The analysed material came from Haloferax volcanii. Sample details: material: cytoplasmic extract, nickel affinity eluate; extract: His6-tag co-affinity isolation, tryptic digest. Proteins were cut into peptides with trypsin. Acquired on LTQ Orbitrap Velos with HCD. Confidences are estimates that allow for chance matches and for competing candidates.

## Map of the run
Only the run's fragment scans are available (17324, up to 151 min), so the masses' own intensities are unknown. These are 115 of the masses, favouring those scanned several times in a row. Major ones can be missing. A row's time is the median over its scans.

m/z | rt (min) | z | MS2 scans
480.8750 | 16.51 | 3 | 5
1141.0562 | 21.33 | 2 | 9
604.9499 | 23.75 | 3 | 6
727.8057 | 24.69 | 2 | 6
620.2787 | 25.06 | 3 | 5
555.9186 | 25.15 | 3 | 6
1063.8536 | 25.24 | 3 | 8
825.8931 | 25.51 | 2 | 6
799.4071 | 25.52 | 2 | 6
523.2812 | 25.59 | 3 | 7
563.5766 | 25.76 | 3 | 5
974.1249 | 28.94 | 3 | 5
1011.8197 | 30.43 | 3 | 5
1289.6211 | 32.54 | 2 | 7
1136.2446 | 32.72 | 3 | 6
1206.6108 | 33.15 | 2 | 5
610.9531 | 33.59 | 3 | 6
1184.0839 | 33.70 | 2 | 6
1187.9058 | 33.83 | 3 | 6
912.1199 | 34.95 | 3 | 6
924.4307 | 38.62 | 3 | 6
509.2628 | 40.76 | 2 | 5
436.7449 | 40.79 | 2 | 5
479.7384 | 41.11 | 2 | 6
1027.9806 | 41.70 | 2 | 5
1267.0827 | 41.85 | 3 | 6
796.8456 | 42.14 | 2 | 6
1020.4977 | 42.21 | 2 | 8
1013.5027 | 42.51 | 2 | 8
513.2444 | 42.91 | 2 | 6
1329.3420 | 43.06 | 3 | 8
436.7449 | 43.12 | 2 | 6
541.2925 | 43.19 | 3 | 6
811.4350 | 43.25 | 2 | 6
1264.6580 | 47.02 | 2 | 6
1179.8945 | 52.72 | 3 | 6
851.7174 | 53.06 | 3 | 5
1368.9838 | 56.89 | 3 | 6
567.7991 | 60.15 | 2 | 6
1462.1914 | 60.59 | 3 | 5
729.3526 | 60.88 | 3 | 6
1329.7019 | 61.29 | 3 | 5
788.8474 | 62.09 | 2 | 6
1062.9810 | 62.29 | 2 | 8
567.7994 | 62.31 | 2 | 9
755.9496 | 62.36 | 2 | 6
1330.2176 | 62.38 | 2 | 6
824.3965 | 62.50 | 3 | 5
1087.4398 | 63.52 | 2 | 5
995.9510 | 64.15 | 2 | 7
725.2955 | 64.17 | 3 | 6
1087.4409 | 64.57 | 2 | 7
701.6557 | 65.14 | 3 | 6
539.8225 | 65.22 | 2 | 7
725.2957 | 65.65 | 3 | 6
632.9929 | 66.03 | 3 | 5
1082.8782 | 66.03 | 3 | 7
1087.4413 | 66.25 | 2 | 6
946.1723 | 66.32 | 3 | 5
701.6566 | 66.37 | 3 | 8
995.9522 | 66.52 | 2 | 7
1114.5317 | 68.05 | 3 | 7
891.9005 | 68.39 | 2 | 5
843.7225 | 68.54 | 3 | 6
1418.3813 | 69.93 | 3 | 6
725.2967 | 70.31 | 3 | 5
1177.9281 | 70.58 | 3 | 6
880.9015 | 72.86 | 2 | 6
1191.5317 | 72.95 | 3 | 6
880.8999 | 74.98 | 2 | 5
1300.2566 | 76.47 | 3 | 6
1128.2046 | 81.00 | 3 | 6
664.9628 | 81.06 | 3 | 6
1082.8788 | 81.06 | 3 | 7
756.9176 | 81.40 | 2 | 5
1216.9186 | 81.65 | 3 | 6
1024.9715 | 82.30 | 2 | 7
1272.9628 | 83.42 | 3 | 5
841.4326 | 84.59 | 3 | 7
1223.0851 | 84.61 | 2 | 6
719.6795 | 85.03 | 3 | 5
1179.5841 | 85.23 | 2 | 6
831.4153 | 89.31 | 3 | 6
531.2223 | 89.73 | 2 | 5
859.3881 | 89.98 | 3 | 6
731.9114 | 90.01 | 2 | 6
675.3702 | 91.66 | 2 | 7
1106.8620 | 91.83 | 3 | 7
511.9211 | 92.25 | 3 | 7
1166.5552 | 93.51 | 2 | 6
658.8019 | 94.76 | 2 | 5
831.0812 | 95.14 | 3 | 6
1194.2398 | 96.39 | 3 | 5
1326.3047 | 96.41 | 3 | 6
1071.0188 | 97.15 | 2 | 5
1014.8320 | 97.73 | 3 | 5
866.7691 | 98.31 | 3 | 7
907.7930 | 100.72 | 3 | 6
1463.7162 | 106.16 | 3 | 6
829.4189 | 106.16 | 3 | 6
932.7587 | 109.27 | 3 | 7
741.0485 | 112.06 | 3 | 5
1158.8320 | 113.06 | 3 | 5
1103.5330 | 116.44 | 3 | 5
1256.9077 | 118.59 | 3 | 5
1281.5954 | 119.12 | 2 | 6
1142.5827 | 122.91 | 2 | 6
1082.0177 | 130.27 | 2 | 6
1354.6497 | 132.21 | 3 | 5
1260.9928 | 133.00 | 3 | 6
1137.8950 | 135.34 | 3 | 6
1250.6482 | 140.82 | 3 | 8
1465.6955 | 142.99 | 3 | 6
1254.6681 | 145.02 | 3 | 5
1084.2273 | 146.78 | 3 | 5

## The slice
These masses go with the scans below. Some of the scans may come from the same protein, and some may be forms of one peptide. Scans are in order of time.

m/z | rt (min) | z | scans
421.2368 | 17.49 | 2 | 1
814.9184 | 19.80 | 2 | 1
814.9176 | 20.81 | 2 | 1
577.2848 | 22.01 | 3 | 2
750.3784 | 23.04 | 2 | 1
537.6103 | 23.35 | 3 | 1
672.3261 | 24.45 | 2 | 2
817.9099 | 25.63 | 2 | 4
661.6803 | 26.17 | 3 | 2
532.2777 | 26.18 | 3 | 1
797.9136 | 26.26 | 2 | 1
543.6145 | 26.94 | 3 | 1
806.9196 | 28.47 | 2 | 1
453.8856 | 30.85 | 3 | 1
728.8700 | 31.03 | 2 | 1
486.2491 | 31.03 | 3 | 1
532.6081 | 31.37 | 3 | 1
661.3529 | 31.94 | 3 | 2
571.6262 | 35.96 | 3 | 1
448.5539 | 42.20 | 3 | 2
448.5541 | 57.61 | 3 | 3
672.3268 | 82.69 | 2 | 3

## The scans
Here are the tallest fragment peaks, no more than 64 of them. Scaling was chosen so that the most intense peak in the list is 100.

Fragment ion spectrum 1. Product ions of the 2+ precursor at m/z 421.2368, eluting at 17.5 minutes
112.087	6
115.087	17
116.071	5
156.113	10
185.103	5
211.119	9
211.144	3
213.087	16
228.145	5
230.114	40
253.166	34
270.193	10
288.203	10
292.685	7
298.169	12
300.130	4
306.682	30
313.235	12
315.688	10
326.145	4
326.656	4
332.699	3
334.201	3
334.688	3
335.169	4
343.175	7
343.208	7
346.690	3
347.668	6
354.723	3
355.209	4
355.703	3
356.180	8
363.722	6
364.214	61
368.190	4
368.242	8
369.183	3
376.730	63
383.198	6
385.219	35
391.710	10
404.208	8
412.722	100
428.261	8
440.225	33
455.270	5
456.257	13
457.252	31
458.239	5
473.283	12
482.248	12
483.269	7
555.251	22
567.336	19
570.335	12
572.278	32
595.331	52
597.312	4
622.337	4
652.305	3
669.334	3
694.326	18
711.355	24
Peak labels:
230.114 y2
457.252 y4
572.278 y5
270.193 b2
385.219 b3
456.257 b4
306.682 b5^2
355.209 b6^2
213.087 y2-NH3
440.225 y4-NH3
555.251 y5-NH3
711.355 y6-NH3
356.180 y6-NH3^2
253.166 b2-NH3
368.190 b3-NH3
595.331 b5-NH3
298.169 b5-NH3^2
428.261 a4
412.722 p-NH3^2
228.145 int AR
343.175 int RDA
112.087 Imm-R-NH3
Likeliest peptide: LRDARPN
P(correct): 0.98

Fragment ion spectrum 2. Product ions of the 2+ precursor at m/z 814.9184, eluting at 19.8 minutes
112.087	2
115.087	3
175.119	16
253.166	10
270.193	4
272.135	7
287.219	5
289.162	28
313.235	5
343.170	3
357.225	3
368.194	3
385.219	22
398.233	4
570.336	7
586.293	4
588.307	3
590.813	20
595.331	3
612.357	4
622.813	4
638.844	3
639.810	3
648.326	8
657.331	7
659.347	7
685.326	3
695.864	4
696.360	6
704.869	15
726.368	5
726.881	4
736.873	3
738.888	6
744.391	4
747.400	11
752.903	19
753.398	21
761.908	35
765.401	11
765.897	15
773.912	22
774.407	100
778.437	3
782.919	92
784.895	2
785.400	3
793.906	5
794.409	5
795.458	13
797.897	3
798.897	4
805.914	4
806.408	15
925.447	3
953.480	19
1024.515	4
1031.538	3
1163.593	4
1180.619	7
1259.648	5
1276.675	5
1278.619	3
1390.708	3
Peak labels:
175.119 y1
289.162 y2
588.307 y5
659.347 y6
622.813 y11^2
270.193 b2
385.219 b3
612.357 b5
272.135 y2-NH3
953.480 y9-CH4SO
1180.619 y11-CH4SO
590.813 y11-CH4SO^2
253.166 b2-NH3
368.194 b3-NH3
595.331 b5-NH3
1276.675 b12-CH4SO
357.225 a3
782.919 p-CH4SO^2
805.914 p-H2O^2
806.408 p-NH3^2
343.170 int RDA
112.087 Imm-R-NH3
Likeliest peptide: LRDARPNM(+15.99)AAVENR
P(correct): 0.99

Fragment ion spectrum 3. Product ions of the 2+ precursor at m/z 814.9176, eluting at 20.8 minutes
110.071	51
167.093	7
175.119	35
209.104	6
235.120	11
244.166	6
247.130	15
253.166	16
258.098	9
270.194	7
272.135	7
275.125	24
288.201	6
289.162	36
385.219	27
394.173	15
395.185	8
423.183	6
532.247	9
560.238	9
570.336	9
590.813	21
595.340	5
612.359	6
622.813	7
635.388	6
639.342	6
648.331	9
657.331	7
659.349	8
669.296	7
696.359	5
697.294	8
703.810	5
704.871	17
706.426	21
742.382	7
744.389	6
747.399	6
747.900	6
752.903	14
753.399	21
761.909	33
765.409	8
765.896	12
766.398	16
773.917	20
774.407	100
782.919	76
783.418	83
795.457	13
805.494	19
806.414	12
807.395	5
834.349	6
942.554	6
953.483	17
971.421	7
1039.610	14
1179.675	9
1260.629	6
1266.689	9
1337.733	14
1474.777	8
The same precursor as scan 2. The peaks in common include that scan's b2, b3, b5, y1, y2, y6 and y11^2.
Peak labels:
175.119 y1
289.162 y2
659.349 y6
622.813 y11^2
270.194 b2
385.219 b3
612.359 b5
272.135 y2-NH3
742.382 y7-CH4SO
395.185 y7-NH3^2
953.483 y9-CH4SO
590.813 y11-CH4SO^2
253.166 b2-NH3
782.919 p-CH4SO^2
806.414 p-NH3^2
783.418 p-CH4SO^2 M+1
Likeliest peptide: LRDARPNM(+15.99)AAVENR
P(correct): 0.90

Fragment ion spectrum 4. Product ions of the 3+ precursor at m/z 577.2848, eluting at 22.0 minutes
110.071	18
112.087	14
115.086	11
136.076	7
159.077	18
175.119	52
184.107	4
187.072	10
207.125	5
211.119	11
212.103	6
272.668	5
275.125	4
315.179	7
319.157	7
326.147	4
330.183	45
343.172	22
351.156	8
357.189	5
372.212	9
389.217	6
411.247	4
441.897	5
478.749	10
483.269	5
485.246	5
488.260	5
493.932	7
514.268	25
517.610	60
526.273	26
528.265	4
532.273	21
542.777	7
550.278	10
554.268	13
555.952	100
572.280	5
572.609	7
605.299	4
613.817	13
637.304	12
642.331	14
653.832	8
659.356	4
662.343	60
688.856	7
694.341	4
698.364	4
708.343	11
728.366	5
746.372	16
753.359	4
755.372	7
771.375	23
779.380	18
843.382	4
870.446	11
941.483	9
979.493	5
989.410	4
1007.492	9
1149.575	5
Peak labels:
175.119 y1
389.217 y3
659.356 y5
330.183 y5^2
694.341 y12^2
187.072 b2
343.172 b3
554.268 b5
351.156 b6^2
843.382 b8
642.331 y5-NH3
771.375 y6-NH3
870.446 y7-NH3
941.483 y8-NH3
637.304 y11-NH3^2
662.343 y12-CH4SO^2
326.147 b3-NH3
212.103 b4-NH3^2
708.343 b7-CH4SO
779.380 b8-CH4SO
1007.492 b10-CH4SO
159.077 a2
315.179 a3
526.273 a5
555.952 p-CH4SO^3
485.246 int NRVN(+0.98)
112.087 Imm-R-NH3
Likeliest peptide: DARPNM(+15.99)AAVENRVN(+0.98)R
P(correct): 0.95

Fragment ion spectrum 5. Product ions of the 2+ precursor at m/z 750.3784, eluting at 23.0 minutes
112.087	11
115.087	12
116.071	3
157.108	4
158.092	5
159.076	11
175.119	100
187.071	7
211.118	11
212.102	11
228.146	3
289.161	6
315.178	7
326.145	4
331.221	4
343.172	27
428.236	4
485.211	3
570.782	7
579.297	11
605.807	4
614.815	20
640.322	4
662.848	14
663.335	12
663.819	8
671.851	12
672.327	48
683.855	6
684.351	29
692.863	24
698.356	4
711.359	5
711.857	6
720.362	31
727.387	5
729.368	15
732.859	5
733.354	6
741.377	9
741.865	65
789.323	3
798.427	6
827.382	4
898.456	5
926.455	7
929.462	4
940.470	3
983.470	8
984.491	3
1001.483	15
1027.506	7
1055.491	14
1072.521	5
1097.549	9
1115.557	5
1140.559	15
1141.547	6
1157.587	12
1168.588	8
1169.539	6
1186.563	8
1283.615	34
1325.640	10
Peak labels:
175.119 y1
289.161 y2
1001.483 y9
1157.587 y10
579.297 y10^2
614.815 y11^2
672.327 y12^2
343.172 b3
1325.640 b12
157.108 y1-H2O
158.092 y1-NH3
1140.559 y10-NH3
570.782 y10-NH3^2
605.807 y11-H2O^2
663.819 y12-NH3^2
326.145 b3-NH3
315.178 a3
741.377 p-H2O^2
741.865 p-NH3^2
159.076 int DA-CO
187.071 int DA
212.102 int PN
228.146 int AR
112.087 Imm-R-NH3
Likeliest peptide: RDARPNMAAVENR
P(correct): 0.99

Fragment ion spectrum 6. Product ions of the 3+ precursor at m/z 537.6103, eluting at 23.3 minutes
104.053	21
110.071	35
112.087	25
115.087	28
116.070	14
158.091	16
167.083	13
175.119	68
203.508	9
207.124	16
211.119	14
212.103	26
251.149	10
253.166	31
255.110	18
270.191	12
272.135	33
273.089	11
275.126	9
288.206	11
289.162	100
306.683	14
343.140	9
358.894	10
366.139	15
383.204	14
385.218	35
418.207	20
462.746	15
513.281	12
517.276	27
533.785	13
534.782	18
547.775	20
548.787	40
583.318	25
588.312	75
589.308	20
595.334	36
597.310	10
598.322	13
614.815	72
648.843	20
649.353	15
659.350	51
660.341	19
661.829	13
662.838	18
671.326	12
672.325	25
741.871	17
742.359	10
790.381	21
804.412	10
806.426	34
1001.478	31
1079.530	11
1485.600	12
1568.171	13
Peak labels: nothing assigned
Likeliest peptide: unassigned

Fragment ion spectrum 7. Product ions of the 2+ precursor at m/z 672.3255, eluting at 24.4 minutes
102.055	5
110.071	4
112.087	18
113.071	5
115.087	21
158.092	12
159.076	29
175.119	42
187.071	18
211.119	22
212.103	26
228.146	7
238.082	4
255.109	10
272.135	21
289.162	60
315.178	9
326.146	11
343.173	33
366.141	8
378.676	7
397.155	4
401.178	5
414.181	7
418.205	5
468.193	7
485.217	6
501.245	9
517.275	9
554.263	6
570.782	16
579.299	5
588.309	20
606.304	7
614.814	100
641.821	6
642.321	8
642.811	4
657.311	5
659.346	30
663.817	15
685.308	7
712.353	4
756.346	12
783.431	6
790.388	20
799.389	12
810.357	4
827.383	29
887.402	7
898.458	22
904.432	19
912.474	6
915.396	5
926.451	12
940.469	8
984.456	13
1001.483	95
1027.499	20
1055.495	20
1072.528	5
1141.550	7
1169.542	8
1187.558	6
Compared with scan 5, this peptide measures about 156.11 Da lighter. Shared peaks include scan 5's y1, y2, y9, y10^2 and y11^2. Moved by the same mass: scan 5's b3 to 187.071 (b2 here), b12 to 1169.542 (b11 here).
Peak labels:
175.119 y1
289.162 y2
418.205 y3
517.275 y4
588.309 y5
659.346 y6
790.388 y7
904.432 y8
1001.483 y9
501.245 y9^2
579.299 y10^2
614.814 y11^2
187.071 b2
343.173 b3
554.263 b5
685.308 b6
756.346 b7
378.676 b7^2
827.383 b8
926.451 b9
1055.495 b10
1169.542 b11
158.092 y1-NH3
272.135 y2-NH3
401.178 y3-NH3
642.321 y6-NH3
887.402 y8-NH3
984.456 y9-NH3
570.782 y10-NH3^2
606.304 y11-NH3^2
326.146 b3-NH3
810.357 b8-NH3
159.076 a2
315.178 a3
657.311 a6
799.389 a8
898.458 a9
1027.499 a10
663.817 p-NH3^2
212.103 int PN
228.146 int AR
414.181 int PNMA
485.217 int PNMAA
102.055 Imm-E
112.087 Imm-R-NH3
Likeliest peptide: DARPNMAAVENR
P(correct): 0.99

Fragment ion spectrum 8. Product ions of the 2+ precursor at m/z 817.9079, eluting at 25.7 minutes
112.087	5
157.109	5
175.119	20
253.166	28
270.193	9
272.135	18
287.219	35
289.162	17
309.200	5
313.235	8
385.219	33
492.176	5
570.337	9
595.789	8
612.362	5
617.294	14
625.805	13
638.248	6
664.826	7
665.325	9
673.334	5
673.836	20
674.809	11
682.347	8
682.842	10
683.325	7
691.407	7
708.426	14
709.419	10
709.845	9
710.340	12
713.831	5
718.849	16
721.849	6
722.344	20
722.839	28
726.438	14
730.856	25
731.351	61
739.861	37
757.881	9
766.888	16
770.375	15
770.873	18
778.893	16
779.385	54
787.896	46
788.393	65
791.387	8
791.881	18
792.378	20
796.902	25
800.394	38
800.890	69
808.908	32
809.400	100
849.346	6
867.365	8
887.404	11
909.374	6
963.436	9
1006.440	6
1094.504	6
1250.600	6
Peak labels:
175.119 y1
289.162 y2
1250.600 y11
625.805 y11^2
683.325 y12^2
270.193 b2
385.219 b3
612.362 b5
673.836 b12^2
730.856 b13^2
157.109 y1-H2O
272.135 y2-NH3
1006.440 y9-NH3
617.294 y11-NH3^2
674.809 y12-NH3^2
253.166 b2-NH3
691.407 b6-H2O
664.826 b12-H2O^2
665.325 b12-NH3^2
721.849 b13-H2O^2
722.344 b13-NH3^2
808.908 p-H2O^2
809.400 p-NH3^2
112.087 Imm-R-NH3
722.839 b13-NH3^2 M+1
Likeliest peptide: LRDARPNMAAVENR plus a sodium ion in place of a proton (+21.982 Da), site not determined
P(correct): 0.40

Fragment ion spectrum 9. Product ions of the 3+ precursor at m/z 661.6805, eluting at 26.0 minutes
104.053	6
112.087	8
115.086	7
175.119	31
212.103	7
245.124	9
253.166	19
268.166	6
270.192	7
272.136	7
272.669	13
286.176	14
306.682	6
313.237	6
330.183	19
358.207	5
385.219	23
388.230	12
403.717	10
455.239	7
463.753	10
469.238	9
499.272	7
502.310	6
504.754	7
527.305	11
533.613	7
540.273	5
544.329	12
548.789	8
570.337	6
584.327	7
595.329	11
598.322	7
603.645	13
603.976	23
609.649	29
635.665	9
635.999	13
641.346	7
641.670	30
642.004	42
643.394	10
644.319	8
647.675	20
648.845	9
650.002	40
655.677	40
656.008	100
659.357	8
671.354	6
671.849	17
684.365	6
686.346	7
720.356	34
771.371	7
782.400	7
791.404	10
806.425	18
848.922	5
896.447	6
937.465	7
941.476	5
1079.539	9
Compared with scan 4, the neutral mass is about 253.19 Da heavier. Recurring here: scan 4's y1, y5 and y5^2.
Peak labels:
175.119 y1
388.230 y3
544.329 y4
272.669 y4^2
659.357 y5
330.183 y5^2
686.346 y12^2
533.613 y14^3
270.192 b2
385.219 b3
306.682 b5^2
548.789 b10^2
598.322 b11^2
720.356 b13^2
272.136 y2-NH3
527.305 y4-NH3
771.371 y6-NH3
941.476 y8-NH3
791.404 y14-NH3^2
253.166 b2-NH3
595.329 b5-NH3
806.425 b7-NH3
403.717 b7-NH3^2
937.465 b8-NH3
469.238 b8-NH3^2
504.754 b9-NH3^2
1079.539 b10-NH3
540.273 b10-NH3^2
896.447 b16-NH3^2
655.677 p-H2O^3
656.008 p-NH3^3
212.103 int PN
499.272 int RDAR
104.053 Imm-M
112.087 Imm-R-NH3
Likeliest peptide: LRDARPNMAAVEN(+0.98)RVNR
P(correct): 0.99

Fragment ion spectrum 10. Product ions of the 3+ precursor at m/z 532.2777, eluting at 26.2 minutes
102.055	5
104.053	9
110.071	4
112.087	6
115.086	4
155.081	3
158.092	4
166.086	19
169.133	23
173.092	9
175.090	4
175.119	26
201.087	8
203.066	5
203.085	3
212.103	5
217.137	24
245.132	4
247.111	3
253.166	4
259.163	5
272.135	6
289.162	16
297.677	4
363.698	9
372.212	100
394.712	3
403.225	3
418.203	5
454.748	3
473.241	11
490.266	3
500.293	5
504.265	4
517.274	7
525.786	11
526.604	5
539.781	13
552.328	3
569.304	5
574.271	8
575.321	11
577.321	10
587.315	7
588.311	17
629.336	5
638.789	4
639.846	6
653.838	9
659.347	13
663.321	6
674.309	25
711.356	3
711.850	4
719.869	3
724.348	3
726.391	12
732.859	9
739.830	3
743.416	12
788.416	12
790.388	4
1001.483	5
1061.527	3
Against scan 3, the neutral mass is about 34.01 Da lighter. The peaks in common include that scan's y1, y2 and y6.
Peak labels:
175.119 y1
289.162 y2
418.203 y3
517.274 y4
588.311 y5
659.347 y6
790.388 y7
1001.483 y9
663.321 y12^2
297.677 b5^2
403.225 b7^2
504.265 b9^2
539.781 b10^2
653.838 b12^2
158.092 y1-NH3
272.135 y2-NH3
732.859 y13-NH3^2
253.166 b2-NH3
577.321 b5-NH3
788.416 b7-NH3
394.712 b7-NH3^2
1061.527 b10-NH3
526.604 p-NH3^3
102.055 Imm-E
104.053 Imm-M
112.087 Imm-R-NH3
Likeliest peptide: LRD(-18.01)ARPNMAAVENR
P(correct): 0.85

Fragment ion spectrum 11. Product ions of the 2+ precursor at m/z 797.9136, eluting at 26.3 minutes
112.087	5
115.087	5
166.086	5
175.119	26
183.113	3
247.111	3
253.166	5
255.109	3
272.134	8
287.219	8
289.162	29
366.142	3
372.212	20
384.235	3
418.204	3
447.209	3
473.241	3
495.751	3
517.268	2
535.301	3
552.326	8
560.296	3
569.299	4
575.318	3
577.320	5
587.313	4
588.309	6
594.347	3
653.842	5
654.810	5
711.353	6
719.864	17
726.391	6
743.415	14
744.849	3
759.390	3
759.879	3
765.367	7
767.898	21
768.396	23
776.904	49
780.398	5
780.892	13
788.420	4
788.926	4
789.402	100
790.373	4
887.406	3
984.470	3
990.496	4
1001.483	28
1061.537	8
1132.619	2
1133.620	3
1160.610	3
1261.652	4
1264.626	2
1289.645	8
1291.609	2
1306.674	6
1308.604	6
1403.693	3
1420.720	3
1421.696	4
Same neutral mass as scan 10, in a different charge state and at about the same time. Shared peaks include that scan's b12^2, y1, y2, y3, y4, y5 and y9.
Peak labels:
175.119 y1
289.162 y2
418.204 y3
517.268 y4
588.309 y5
1001.483 y9
594.347 b5
1306.674 b12
653.842 b12^2
1420.720 b13
272.134 y2-NH3
887.406 y8-NH3
1308.604 y12-NH3
654.810 y12-NH3^2
253.166 b2-NH3
577.320 b5-NH3
788.420 b7-NH3
990.496 b9-NH3
495.751 b9-NH3^2
1061.537 b10-NH3
1160.610 b11-NH3
1289.645 b12-NH3
1403.693 b13-NH3
789.402 p-NH3^2
112.087 Imm-R-NH3
Likeliest peptide: LRD(-18.01)ARPNMAAVENR
P(correct): 0.85

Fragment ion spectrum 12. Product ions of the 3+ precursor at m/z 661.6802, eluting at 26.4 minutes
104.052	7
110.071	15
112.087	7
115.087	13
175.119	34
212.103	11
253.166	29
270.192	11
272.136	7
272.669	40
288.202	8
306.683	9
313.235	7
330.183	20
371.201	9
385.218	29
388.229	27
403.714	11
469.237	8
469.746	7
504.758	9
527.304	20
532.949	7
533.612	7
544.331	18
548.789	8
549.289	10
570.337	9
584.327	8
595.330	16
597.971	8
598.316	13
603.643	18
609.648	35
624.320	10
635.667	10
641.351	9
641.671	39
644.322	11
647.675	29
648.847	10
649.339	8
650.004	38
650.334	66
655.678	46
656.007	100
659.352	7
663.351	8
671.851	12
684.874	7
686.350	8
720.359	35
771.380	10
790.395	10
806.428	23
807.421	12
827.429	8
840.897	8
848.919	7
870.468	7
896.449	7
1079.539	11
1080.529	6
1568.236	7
The same precursor as scan 9 and at about the same time. The peaks in common include scan 9's y1, y3, y4, y4^2, y5, y5^2, y12^2 and y14^3.
Peak labels:
175.119 y1
388.229 y3
544.331 y4
272.669 y4^2
659.352 y5
330.183 y5^2
686.350 y12^2
533.612 y14^3
270.192 b2
385.218 b3
306.683 b5^2
548.789 b10^2
598.316 b11^2
720.359 b13^2
272.136 y2-NH3
371.201 y3-NH3
527.304 y4-NH3
771.380 y6-NH3
848.919 y15-NH3^2
253.166 b2-NH3
595.330 b5-NH3
806.428 b7-NH3
403.714 b7-NH3^2
469.237 b8-NH3^2
504.758 b9-NH3^2
1079.539 b10-NH3
896.449 b16-NH3^2
655.678 p-H2O^3
656.007 p-NH3^3
212.103 int PN
104.052 Imm-M
112.087 Imm-R-NH3
549.289 b10^2 M+1
Likeliest peptide: LRDARPNMAAVEN(+0.98)RVNR
P(correct): 0.99

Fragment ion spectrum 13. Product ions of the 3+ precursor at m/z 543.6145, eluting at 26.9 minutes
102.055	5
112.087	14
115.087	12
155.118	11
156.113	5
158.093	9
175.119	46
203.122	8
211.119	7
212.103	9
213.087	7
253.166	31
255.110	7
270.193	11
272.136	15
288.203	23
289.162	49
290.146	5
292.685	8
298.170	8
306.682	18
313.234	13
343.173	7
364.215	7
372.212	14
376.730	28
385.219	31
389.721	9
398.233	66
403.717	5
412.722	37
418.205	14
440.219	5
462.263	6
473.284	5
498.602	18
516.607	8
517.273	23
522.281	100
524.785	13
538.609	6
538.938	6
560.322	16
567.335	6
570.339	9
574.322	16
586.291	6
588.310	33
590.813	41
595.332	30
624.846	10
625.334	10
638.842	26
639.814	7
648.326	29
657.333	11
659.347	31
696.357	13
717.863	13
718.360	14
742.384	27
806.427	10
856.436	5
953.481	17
The same neutral mass as scan 2, at another charge, but 7 min later. The peaks in common include scan 2's b2, b3, y1, y2, y5 and y6.
Peak labels:
175.119 y1
289.162 y2
418.205 y3
517.273 y4
588.310 y5
659.347 y6
270.193 b2
385.219 b3
306.682 b5^2
158.093 y1-NH3
272.136 y2-NH3
742.384 y7-CH4SO
953.481 y9-CH4SO
253.166 b2-NH3
595.332 b5-NH3
298.170 b5-NH3^2
806.427 b7-NH3
403.717 b7-NH3^2
522.281 p-CH4SO^3
343.173 int RDA
102.055 Imm-E
112.087 Imm-R-NH3
Likeliest peptide: LRDARPNM(+15.99)AAVENR
P(correct): 0.99

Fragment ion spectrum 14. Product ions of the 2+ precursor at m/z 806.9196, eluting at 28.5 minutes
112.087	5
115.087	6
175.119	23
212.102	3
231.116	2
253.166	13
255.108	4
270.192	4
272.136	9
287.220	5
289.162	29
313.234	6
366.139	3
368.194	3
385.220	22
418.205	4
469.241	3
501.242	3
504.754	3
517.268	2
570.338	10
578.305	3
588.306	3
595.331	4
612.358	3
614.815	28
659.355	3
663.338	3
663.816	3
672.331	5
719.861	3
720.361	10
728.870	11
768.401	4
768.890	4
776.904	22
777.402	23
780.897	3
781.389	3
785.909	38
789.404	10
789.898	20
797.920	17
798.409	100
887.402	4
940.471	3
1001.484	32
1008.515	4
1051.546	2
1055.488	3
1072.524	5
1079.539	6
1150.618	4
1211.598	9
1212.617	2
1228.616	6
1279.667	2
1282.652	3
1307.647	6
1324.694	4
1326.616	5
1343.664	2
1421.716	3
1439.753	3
Compared with scan 3, this peptide measures about 16.00 Da lighter. The peaks in common include scan 3's b2, b3, b5, y1, y2 and y6. Shifted by that mass, divided by the ion's charge: that scan's y11^2 to 614.815.
Peak labels:
175.119 y1
289.162 y2
418.205 y3
517.268 y4
588.306 y5
659.355 y6
1001.484 y9
501.242 y9^2
1228.616 y11
614.815 y11^2
1343.664 y12
672.331 y12^2
270.192 b2
385.220 b3
612.358 b5
1324.694 b12
719.861 b13^2
272.136 y2-NH3
887.402 y8-NH3
1211.598 y11-NH3
1326.616 y12-NH3
663.816 y12-NH3^2
253.166 b2-NH3
368.194 b3-NH3
595.331 b5-NH3
469.241 b8-NH3^2
1008.515 b9-NH3
504.754 b9-NH3^2
1079.539 b10-NH3
1307.647 b12-NH3
1421.716 b13-NH3
797.920 p-H2O^2
798.409 p-NH3^2
212.102 int PN
112.087 Imm-R-NH3
Likeliest peptide: LRDARPNMAAVENR
P(correct): 0.99

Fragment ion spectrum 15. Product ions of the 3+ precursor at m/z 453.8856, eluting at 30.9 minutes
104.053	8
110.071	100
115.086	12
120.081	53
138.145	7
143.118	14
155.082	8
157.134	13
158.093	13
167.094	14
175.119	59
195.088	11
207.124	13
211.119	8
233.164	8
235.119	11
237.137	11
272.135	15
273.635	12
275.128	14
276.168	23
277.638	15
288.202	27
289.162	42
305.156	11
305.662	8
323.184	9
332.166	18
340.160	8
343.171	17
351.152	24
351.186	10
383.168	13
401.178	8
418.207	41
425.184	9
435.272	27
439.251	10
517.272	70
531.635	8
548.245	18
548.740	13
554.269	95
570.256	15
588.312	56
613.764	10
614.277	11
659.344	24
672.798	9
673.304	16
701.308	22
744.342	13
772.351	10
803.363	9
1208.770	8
Compared with scan 7, this peptide measures about 16.00 Da heavier. Recurring here: that scan's b3, b5, y1, y2, y3, y4, y5 and y6. Moved by the same mass: that scan's b6 to 701.308, b7 to 772.351.
Peak labels:
175.119 y1
289.162 y2
418.207 y3
517.272 y4
588.312 y5
659.344 y6
343.171 b3
554.269 b5
277.638 b5^2
701.308 b6
351.152 b6^2
772.351 b7
158.093 y1-NH3
272.135 y2-NH3
401.178 y3-NH3
673.304 a6
744.342 a7
104.053 Imm-M
Likeliest peptide: DARPNM(+15.99)AAVENR
P(correct): 0.99

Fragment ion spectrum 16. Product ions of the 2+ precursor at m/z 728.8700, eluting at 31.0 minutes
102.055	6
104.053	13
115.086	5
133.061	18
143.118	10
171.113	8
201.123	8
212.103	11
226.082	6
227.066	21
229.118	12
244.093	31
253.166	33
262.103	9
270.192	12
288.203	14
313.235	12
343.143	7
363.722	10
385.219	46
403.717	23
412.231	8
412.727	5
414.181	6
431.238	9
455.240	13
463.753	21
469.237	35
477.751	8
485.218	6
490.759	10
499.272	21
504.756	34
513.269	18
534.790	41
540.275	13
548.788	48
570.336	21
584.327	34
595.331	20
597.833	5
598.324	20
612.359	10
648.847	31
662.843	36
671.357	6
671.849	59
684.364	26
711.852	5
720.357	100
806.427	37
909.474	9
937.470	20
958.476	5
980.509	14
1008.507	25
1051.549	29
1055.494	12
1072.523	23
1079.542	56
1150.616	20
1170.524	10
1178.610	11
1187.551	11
Against scan 14, the neutral mass is about 156.10 Da lighter. The peaks in common include that scan's b2, b3 and b5. Shifted by that mass: that scan's y2 to 133.061 (y1 here), y3 to 262.103 (y2 here), y11 to 1072.523 (y10 here), y12 to 1187.551 (y11 here).
Peak labels:
133.061 y1
262.103 y2
1072.523 y10
1187.551 y11
270.192 b2
385.219 b3
612.359 b5
412.231 b7^2
477.751 b8^2
513.269 b9^2
548.788 b10^2
598.324 b11^2
662.843 b12^2
244.093 y2-H2O
1055.494 y10-NH3
1170.524 y11-NH3
253.166 b2-NH3
595.331 b5-NH3
806.427 b7-NH3
403.717 b7-NH3^2
937.470 b8-NH3
469.237 b8-NH3^2
1008.507 b9-NH3
504.756 b9-NH3^2
1079.542 b10-NH3
540.275 b10-NH3^2
1178.610 b11-NH3
720.357 p-NH3^2
143.118 int AV-CO
171.113 int AV
201.123 int VE-CO
212.103 int PN
229.118 int VE
343.143 int PNM
414.181 int PNMA
485.218 int PNMAA
499.272 int RDAR
102.055 Imm-E
104.053 Imm-M
Likeliest peptide: LRDARPNMAAVEN
P(correct): 0.99

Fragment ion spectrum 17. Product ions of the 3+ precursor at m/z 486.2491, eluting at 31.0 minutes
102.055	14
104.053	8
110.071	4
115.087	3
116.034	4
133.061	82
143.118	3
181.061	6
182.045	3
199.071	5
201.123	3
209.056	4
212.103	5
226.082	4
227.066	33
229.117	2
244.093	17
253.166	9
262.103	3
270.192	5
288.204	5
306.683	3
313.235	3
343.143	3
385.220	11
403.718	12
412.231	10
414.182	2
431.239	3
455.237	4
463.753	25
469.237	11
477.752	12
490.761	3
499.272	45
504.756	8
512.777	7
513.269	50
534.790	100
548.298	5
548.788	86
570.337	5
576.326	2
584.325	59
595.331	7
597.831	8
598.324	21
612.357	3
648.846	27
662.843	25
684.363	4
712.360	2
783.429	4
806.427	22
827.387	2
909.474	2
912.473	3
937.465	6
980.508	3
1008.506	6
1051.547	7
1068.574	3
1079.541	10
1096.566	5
Same neutral mass as scan 16, at another charge and at about the same time. Recurring here: that scan's b7^2, b8^2, b9^2, b10^2, b11^2, b12^2, y1 and y2.
Peak labels:
133.061 y1
262.103 y2
270.192 b2
385.220 b3
612.357 b5
306.683 b5^2
412.231 b7^2
477.752 b8^2
513.269 b9^2
1096.566 b10
548.788 b10^2
598.324 b11^2
662.843 b12^2
116.034 y1-NH3
244.093 y2-H2O
253.166 b2-NH3
595.331 b5-NH3
806.427 b7-NH3
403.718 b7-NH3^2
937.465 b8-NH3
469.237 b8-NH3^2
1008.506 b9-NH3
504.756 b9-NH3^2
1079.541 b10-NH3
1068.574 a10
201.123 int VE-CO
212.103 int PN
229.117 int VE
343.143 int PNM
414.182 int PNMA
499.272 int RDAR
102.055 Imm-E
104.053 Imm-M
Likeliest peptide: LRDARPNMAAVEN
P(correct): 0.99

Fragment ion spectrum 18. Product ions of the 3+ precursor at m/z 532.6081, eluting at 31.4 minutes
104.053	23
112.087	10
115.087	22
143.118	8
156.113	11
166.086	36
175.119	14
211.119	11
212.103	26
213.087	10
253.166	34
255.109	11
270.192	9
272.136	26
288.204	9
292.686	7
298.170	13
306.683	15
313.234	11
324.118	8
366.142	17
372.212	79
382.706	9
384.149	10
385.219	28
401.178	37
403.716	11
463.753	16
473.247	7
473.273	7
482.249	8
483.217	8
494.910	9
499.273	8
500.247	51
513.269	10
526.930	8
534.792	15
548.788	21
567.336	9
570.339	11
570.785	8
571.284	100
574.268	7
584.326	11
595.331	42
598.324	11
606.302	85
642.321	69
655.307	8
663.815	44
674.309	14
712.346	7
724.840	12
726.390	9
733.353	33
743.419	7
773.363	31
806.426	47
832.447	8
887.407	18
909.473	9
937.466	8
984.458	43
Relative to scan 14, this peptide measures about 17.02 Da lighter. Shared peaks include scan 14's b2, b3 and y1. Moved by the same mass: scan 14's y2 to 272.136, y3 to 401.178, y4 to 500.247, y5 to 571.284, y6 to 642.321.
Peak labels:
175.119 y1
272.136 y2
401.178 y3
500.247 y4
571.284 y5
642.321 y6
773.363 y7
887.407 y8
984.458 y9
570.785 y10^2
606.302 y11^2
663.815 y12^2
494.910 y13^3
270.192 b2
385.219 b3
306.683 b5^2
513.269 b9^2
548.788 b10^2
598.324 b11^2
255.109 y2-NH3
384.149 y3-NH3
483.217 y4-NH3
655.307 y12-NH3^2
733.353 y13-NH3^2
253.166 b2-NH3
595.331 b5-NH3
298.170 b5-NH3^2
806.426 b7-NH3
403.716 b7-NH3^2
937.466 b8-NH3
526.930 p-NH3^3
212.103 int PN
499.273 int RDAR
104.053 Imm-M
112.087 Imm-R-NH3
Likeliest peptide: LRDARPNMAAVEN(-17.03)R
P(correct): 0.75

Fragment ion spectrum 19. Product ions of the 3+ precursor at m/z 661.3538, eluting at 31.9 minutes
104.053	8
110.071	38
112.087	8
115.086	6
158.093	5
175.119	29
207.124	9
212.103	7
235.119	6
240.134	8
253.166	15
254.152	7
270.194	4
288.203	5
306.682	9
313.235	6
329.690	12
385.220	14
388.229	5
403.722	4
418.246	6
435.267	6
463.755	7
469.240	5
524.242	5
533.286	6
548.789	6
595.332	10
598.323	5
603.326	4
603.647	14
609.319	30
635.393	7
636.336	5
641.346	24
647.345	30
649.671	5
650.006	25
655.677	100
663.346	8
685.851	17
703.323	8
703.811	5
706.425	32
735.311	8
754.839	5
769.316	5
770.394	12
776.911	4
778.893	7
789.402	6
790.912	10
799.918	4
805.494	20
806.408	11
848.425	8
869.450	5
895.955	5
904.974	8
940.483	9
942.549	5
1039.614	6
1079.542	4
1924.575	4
Relative to scan 12, the neutral mass is about 0.98 Da lighter. The peaks in common include scan 12's b2, b3, b5^2, b10^2, b11^2, y1 and y3. Shifted by that mass, divided by the ion's charge: that scan's y5^2 to 329.690, y12^2 to 685.851, y14^3 to 533.286.
Peak labels:
175.119 y1
388.229 y3
329.690 y5^2
685.851 y12^2
533.286 y14^3
270.194 b2
385.220 b3
306.682 b5^2
548.789 b10^2
598.323 b11^2
158.093 y1-NH3
641.346 y5-NH3
770.394 y6-NH3
869.450 y7-NH3
790.912 y14-NH3^2
848.425 y15-NH3^2
253.166 b2-NH3
595.332 b5-NH3
403.722 b7-NH3^2
469.240 b8-NH3^2
1079.542 b10-NH3
789.402 b14-NH3^2
895.955 b16-NH3^2
655.677 p-NH3^3
212.103 int PN
104.053 Imm-M
112.087 Imm-R-NH3
Likeliest peptide: LRDARPNMAAVENRVNR
P(correct): 0.99

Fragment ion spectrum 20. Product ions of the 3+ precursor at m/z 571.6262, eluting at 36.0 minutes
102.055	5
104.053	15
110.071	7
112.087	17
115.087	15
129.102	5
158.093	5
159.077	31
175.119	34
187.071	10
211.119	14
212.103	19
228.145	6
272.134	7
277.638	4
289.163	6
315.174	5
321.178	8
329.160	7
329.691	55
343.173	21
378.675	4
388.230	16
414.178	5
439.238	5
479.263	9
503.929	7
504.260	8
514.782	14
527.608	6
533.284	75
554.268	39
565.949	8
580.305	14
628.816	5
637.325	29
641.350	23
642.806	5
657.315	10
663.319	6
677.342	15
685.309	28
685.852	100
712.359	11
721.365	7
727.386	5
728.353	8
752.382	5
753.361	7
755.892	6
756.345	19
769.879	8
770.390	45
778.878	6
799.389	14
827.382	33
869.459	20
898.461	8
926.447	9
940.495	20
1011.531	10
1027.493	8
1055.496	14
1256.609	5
Relative to scan 19, the neutral mass is about 269.18 Da lighter. The peaks in common include scan 19's y1, y3, y5^2, y12^2 and y14^3.
Peak labels:
175.119 y1
289.163 y2
388.230 y3
329.691 y5^2
479.263 y8^2
514.782 y9^2
580.305 y10^2
637.325 y11^2
685.852 y12^2
533.284 y14^3
187.071 b2
343.173 b3
554.268 b5
277.638 b5^2
685.309 b6
756.345 b7
378.675 b7^2
827.382 b8
926.447 b9
1055.496 b10
663.319 b12^2
769.879 b14^2
158.093 y1-NH3
272.134 y2-NH3
641.350 y5-NH3
321.178 y5-NH3^2
770.390 y6-NH3
869.459 y7-NH3
940.495 y8-NH3
1011.531 y9-NH3
1256.609 y11-NH3
628.816 y11-NH3^2
677.342 y12-NH3^2
212.103 b4-NH3^2
159.077 a2
315.174 a3
657.315 a6
728.353 a7
799.389 a8
898.461 a9
1027.493 a10
565.949 p-NH3^3
228.145 int AR
414.178 int PNMA
439.238 int ARPN
102.055 Imm-E
104.053 Imm-M
112.087 Imm-R-NH3
Likeliest peptide: DARPNMAAVENRVNR
P(correct): 0.99

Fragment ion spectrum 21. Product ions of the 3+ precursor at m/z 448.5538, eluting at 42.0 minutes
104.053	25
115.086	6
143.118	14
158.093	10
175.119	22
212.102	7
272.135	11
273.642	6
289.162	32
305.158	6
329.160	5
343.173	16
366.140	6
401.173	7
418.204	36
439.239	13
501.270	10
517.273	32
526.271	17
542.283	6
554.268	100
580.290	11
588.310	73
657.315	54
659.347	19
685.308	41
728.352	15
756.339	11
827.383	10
Same neutral mass as scan 7, in a different charge state, but 18 min later. Recurring here: that scan's b7, b8, y1, y2, y3, y4, y5 and y6.
Peak labels:
175.119 y1
289.162 y2
418.204 y3
517.273 y4
588.310 y5
659.347 y6
343.173 b3
554.268 b5
685.308 b6
756.339 b7
827.383 b8
158.093 y1-NH3
272.135 y2-NH3
212.102 b4-NH3^2
526.271 a5
657.315 a6
728.352 a7
439.239 int ARPN
104.053 Imm-M
Likeliest peptide: DARPNMAAVENR
P(correct): 0.99

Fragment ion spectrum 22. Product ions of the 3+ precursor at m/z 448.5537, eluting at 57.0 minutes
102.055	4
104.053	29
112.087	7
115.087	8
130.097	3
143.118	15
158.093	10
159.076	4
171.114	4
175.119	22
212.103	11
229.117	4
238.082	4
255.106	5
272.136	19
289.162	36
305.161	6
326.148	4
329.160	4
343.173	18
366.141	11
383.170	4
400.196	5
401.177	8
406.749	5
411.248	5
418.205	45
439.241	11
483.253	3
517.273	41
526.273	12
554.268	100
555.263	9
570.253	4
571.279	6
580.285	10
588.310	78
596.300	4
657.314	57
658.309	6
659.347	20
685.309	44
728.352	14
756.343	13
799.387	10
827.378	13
Same precursor as scan 21, but 15 min later. Recurring here: scan 21's b7, b8, y1, y2, y3, y4, y5 and y6.
Peak labels:
175.119 y1
289.162 y2
418.205 y3
517.273 y4
588.310 y5
659.347 y6
343.173 b3
554.268 b5
685.309 b6
756.343 b7
827.378 b8
158.093 y1-NH3
272.136 y2-NH3
400.196 y3-H2O
401.177 y3-NH3
571.279 y5-NH3
326.148 b3-NH3
212.103 b4-NH3^2
159.076 a2
526.273 a5
657.314 a6
728.352 a7
799.387 a8
143.118 int AV-CO
171.114 int AV
229.117 int VE
439.241 int ARPN
102.055 Imm-E
104.053 Imm-M
112.087 Imm-R-NH3
Likeliest peptide: DARPNMAAVENR
P(correct): 0.99

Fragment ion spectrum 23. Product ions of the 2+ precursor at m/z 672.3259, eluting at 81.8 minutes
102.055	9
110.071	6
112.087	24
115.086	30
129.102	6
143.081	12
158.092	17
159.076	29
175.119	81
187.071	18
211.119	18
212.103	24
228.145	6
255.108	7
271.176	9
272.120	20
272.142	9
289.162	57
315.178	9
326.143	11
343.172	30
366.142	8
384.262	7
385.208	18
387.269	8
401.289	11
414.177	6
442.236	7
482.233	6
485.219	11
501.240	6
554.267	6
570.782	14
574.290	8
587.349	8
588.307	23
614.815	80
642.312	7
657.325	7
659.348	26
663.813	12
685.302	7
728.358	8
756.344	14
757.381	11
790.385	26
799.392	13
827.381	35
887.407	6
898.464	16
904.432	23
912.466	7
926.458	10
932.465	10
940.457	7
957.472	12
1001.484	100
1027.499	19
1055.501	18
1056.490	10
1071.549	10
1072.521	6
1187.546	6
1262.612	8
The same precursor as scan 7, but 57 min later. Shared peaks include that scan's y2, y5, y6, y7, y8, y9, y9^2 and y11^2.
Peak labels:
175.119 y1
289.162 y2
588.307 y5
659.348 y6
790.385 y7
904.432 y8
1001.484 y9
501.240 y9^2
614.815 y11^2
187.071 b2
343.172 b3
554.267 b5
685.302 b6
756.344 b7
827.381 b8
926.458 b9
1055.501 b10
158.092 y1-NH3
642.312 y6-NH3
887.407 y8-NH3
570.782 y10-NH3^2
326.143 b3-NH3
159.076 a2
315.178 a3
799.392 a8
1027.499 a10
663.813 p-NH3^2
115.086 int AA-CO
143.081 int AA
212.103 int PN
228.145 int AR
485.219 int PNMAA
102.055 Imm-E
112.087 Imm-R-NH3
Likeliest peptide: DARPNMAAVENR
P(correct): 0.99

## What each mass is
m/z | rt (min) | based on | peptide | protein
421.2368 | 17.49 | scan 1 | LRDARPN | NUDIX domain-containing protein (A0A8T5C3S2)
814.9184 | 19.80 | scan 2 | LRDARPNM(+15.99)AAVENR | NUDIX domain-containing protein (A0A8T5C3S2)
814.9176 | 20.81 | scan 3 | LRDARPNM(+15.99)AAVENR | NUDIX domain-containing protein (A0A8T5C3S2)
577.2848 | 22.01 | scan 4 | DARPNM(+15.99)AAVENRVN(+0.98)R | NUDIX domain-containing protein (A0A8T5C3S2)
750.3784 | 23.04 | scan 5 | RDARPNMAAVENR | NUDIX domain-containing protein (A0A8T5C3S2)
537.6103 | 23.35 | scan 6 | unknown | -
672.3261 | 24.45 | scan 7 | DARPNMAAVENR | NUDIX domain-containing protein (A0A8T5C3S2)
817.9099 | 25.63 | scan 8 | LRDARPNMAAVENR plus a sodium ion in place of a proton (+21.982 Da), site not determined (only a guess) | NUDIX domain-containing protein (A0A8T5C3S2), if the peptide is right
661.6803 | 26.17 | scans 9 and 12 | LRDARPNMAAVEN(+0.98)RVNR | NUDIX domain-containing protein (A0A8T5C3S2)
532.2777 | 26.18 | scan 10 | LRD(-18.01)ARPNMAAVENR | NUDIX domain-containing protein (A0A8T5C3S2)
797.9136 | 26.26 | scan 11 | LRD(-18.01)ARPNMAAVENR | NUDIX domain-containing protein (A0A8T5C3S2)
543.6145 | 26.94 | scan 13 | LRDARPNM(+15.99)AAVENR | NUDIX domain-containing protein (A0A8T5C3S2)
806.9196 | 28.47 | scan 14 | LRDARPNMAAVENR | NUDIX domain-containing protein (A0A8T5C3S2)
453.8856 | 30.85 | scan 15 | DARPNM(+15.99)AAVENR | NUDIX domain-containing protein (A0A8T5C3S2)
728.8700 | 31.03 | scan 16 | LRDARPNMAAVEN | NUDIX domain-containing protein (A0A8T5C3S2)
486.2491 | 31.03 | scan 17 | LRDARPNMAAVEN | NUDIX domain-containing protein (A0A8T5C3S2)
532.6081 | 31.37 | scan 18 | LRDARPNMAAVEN(-17.03)R (uncertain) | NUDIX domain-containing protein (A0A8T5C3S2), if the peptide is right
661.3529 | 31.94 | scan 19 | LRDARPNMAAVENRVNR | NUDIX domain-containing protein (A0A8T5C3S2)
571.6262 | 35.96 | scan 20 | DARPNMAAVENRVNR | NUDIX domain-containing protein (A0A8T5C3S2)
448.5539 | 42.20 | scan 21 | DARPNMAAVENR | NUDIX domain-containing protein (A0A8T5C3S2)
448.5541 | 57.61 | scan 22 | DARPNMAAVENR | NUDIX domain-containing protein (A0A8T5C3S2)
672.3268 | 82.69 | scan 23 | DARPNMAAVENR | NUDIX domain-containing protein (A0A8T5C3S2)

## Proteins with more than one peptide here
- Scans 1, 2, 3, 4, 5, 7, 9, 10, 11, 12, 13, 14, 15, 16, 17, 19, 20, 21, 22 and 23: 7 peptides of NUDIX domain-containing protein (JK351_12485, A0A8T5C3S2). These scans cover residues 175-191 of its 413 residues. Scans 8 and 18 may belong here too.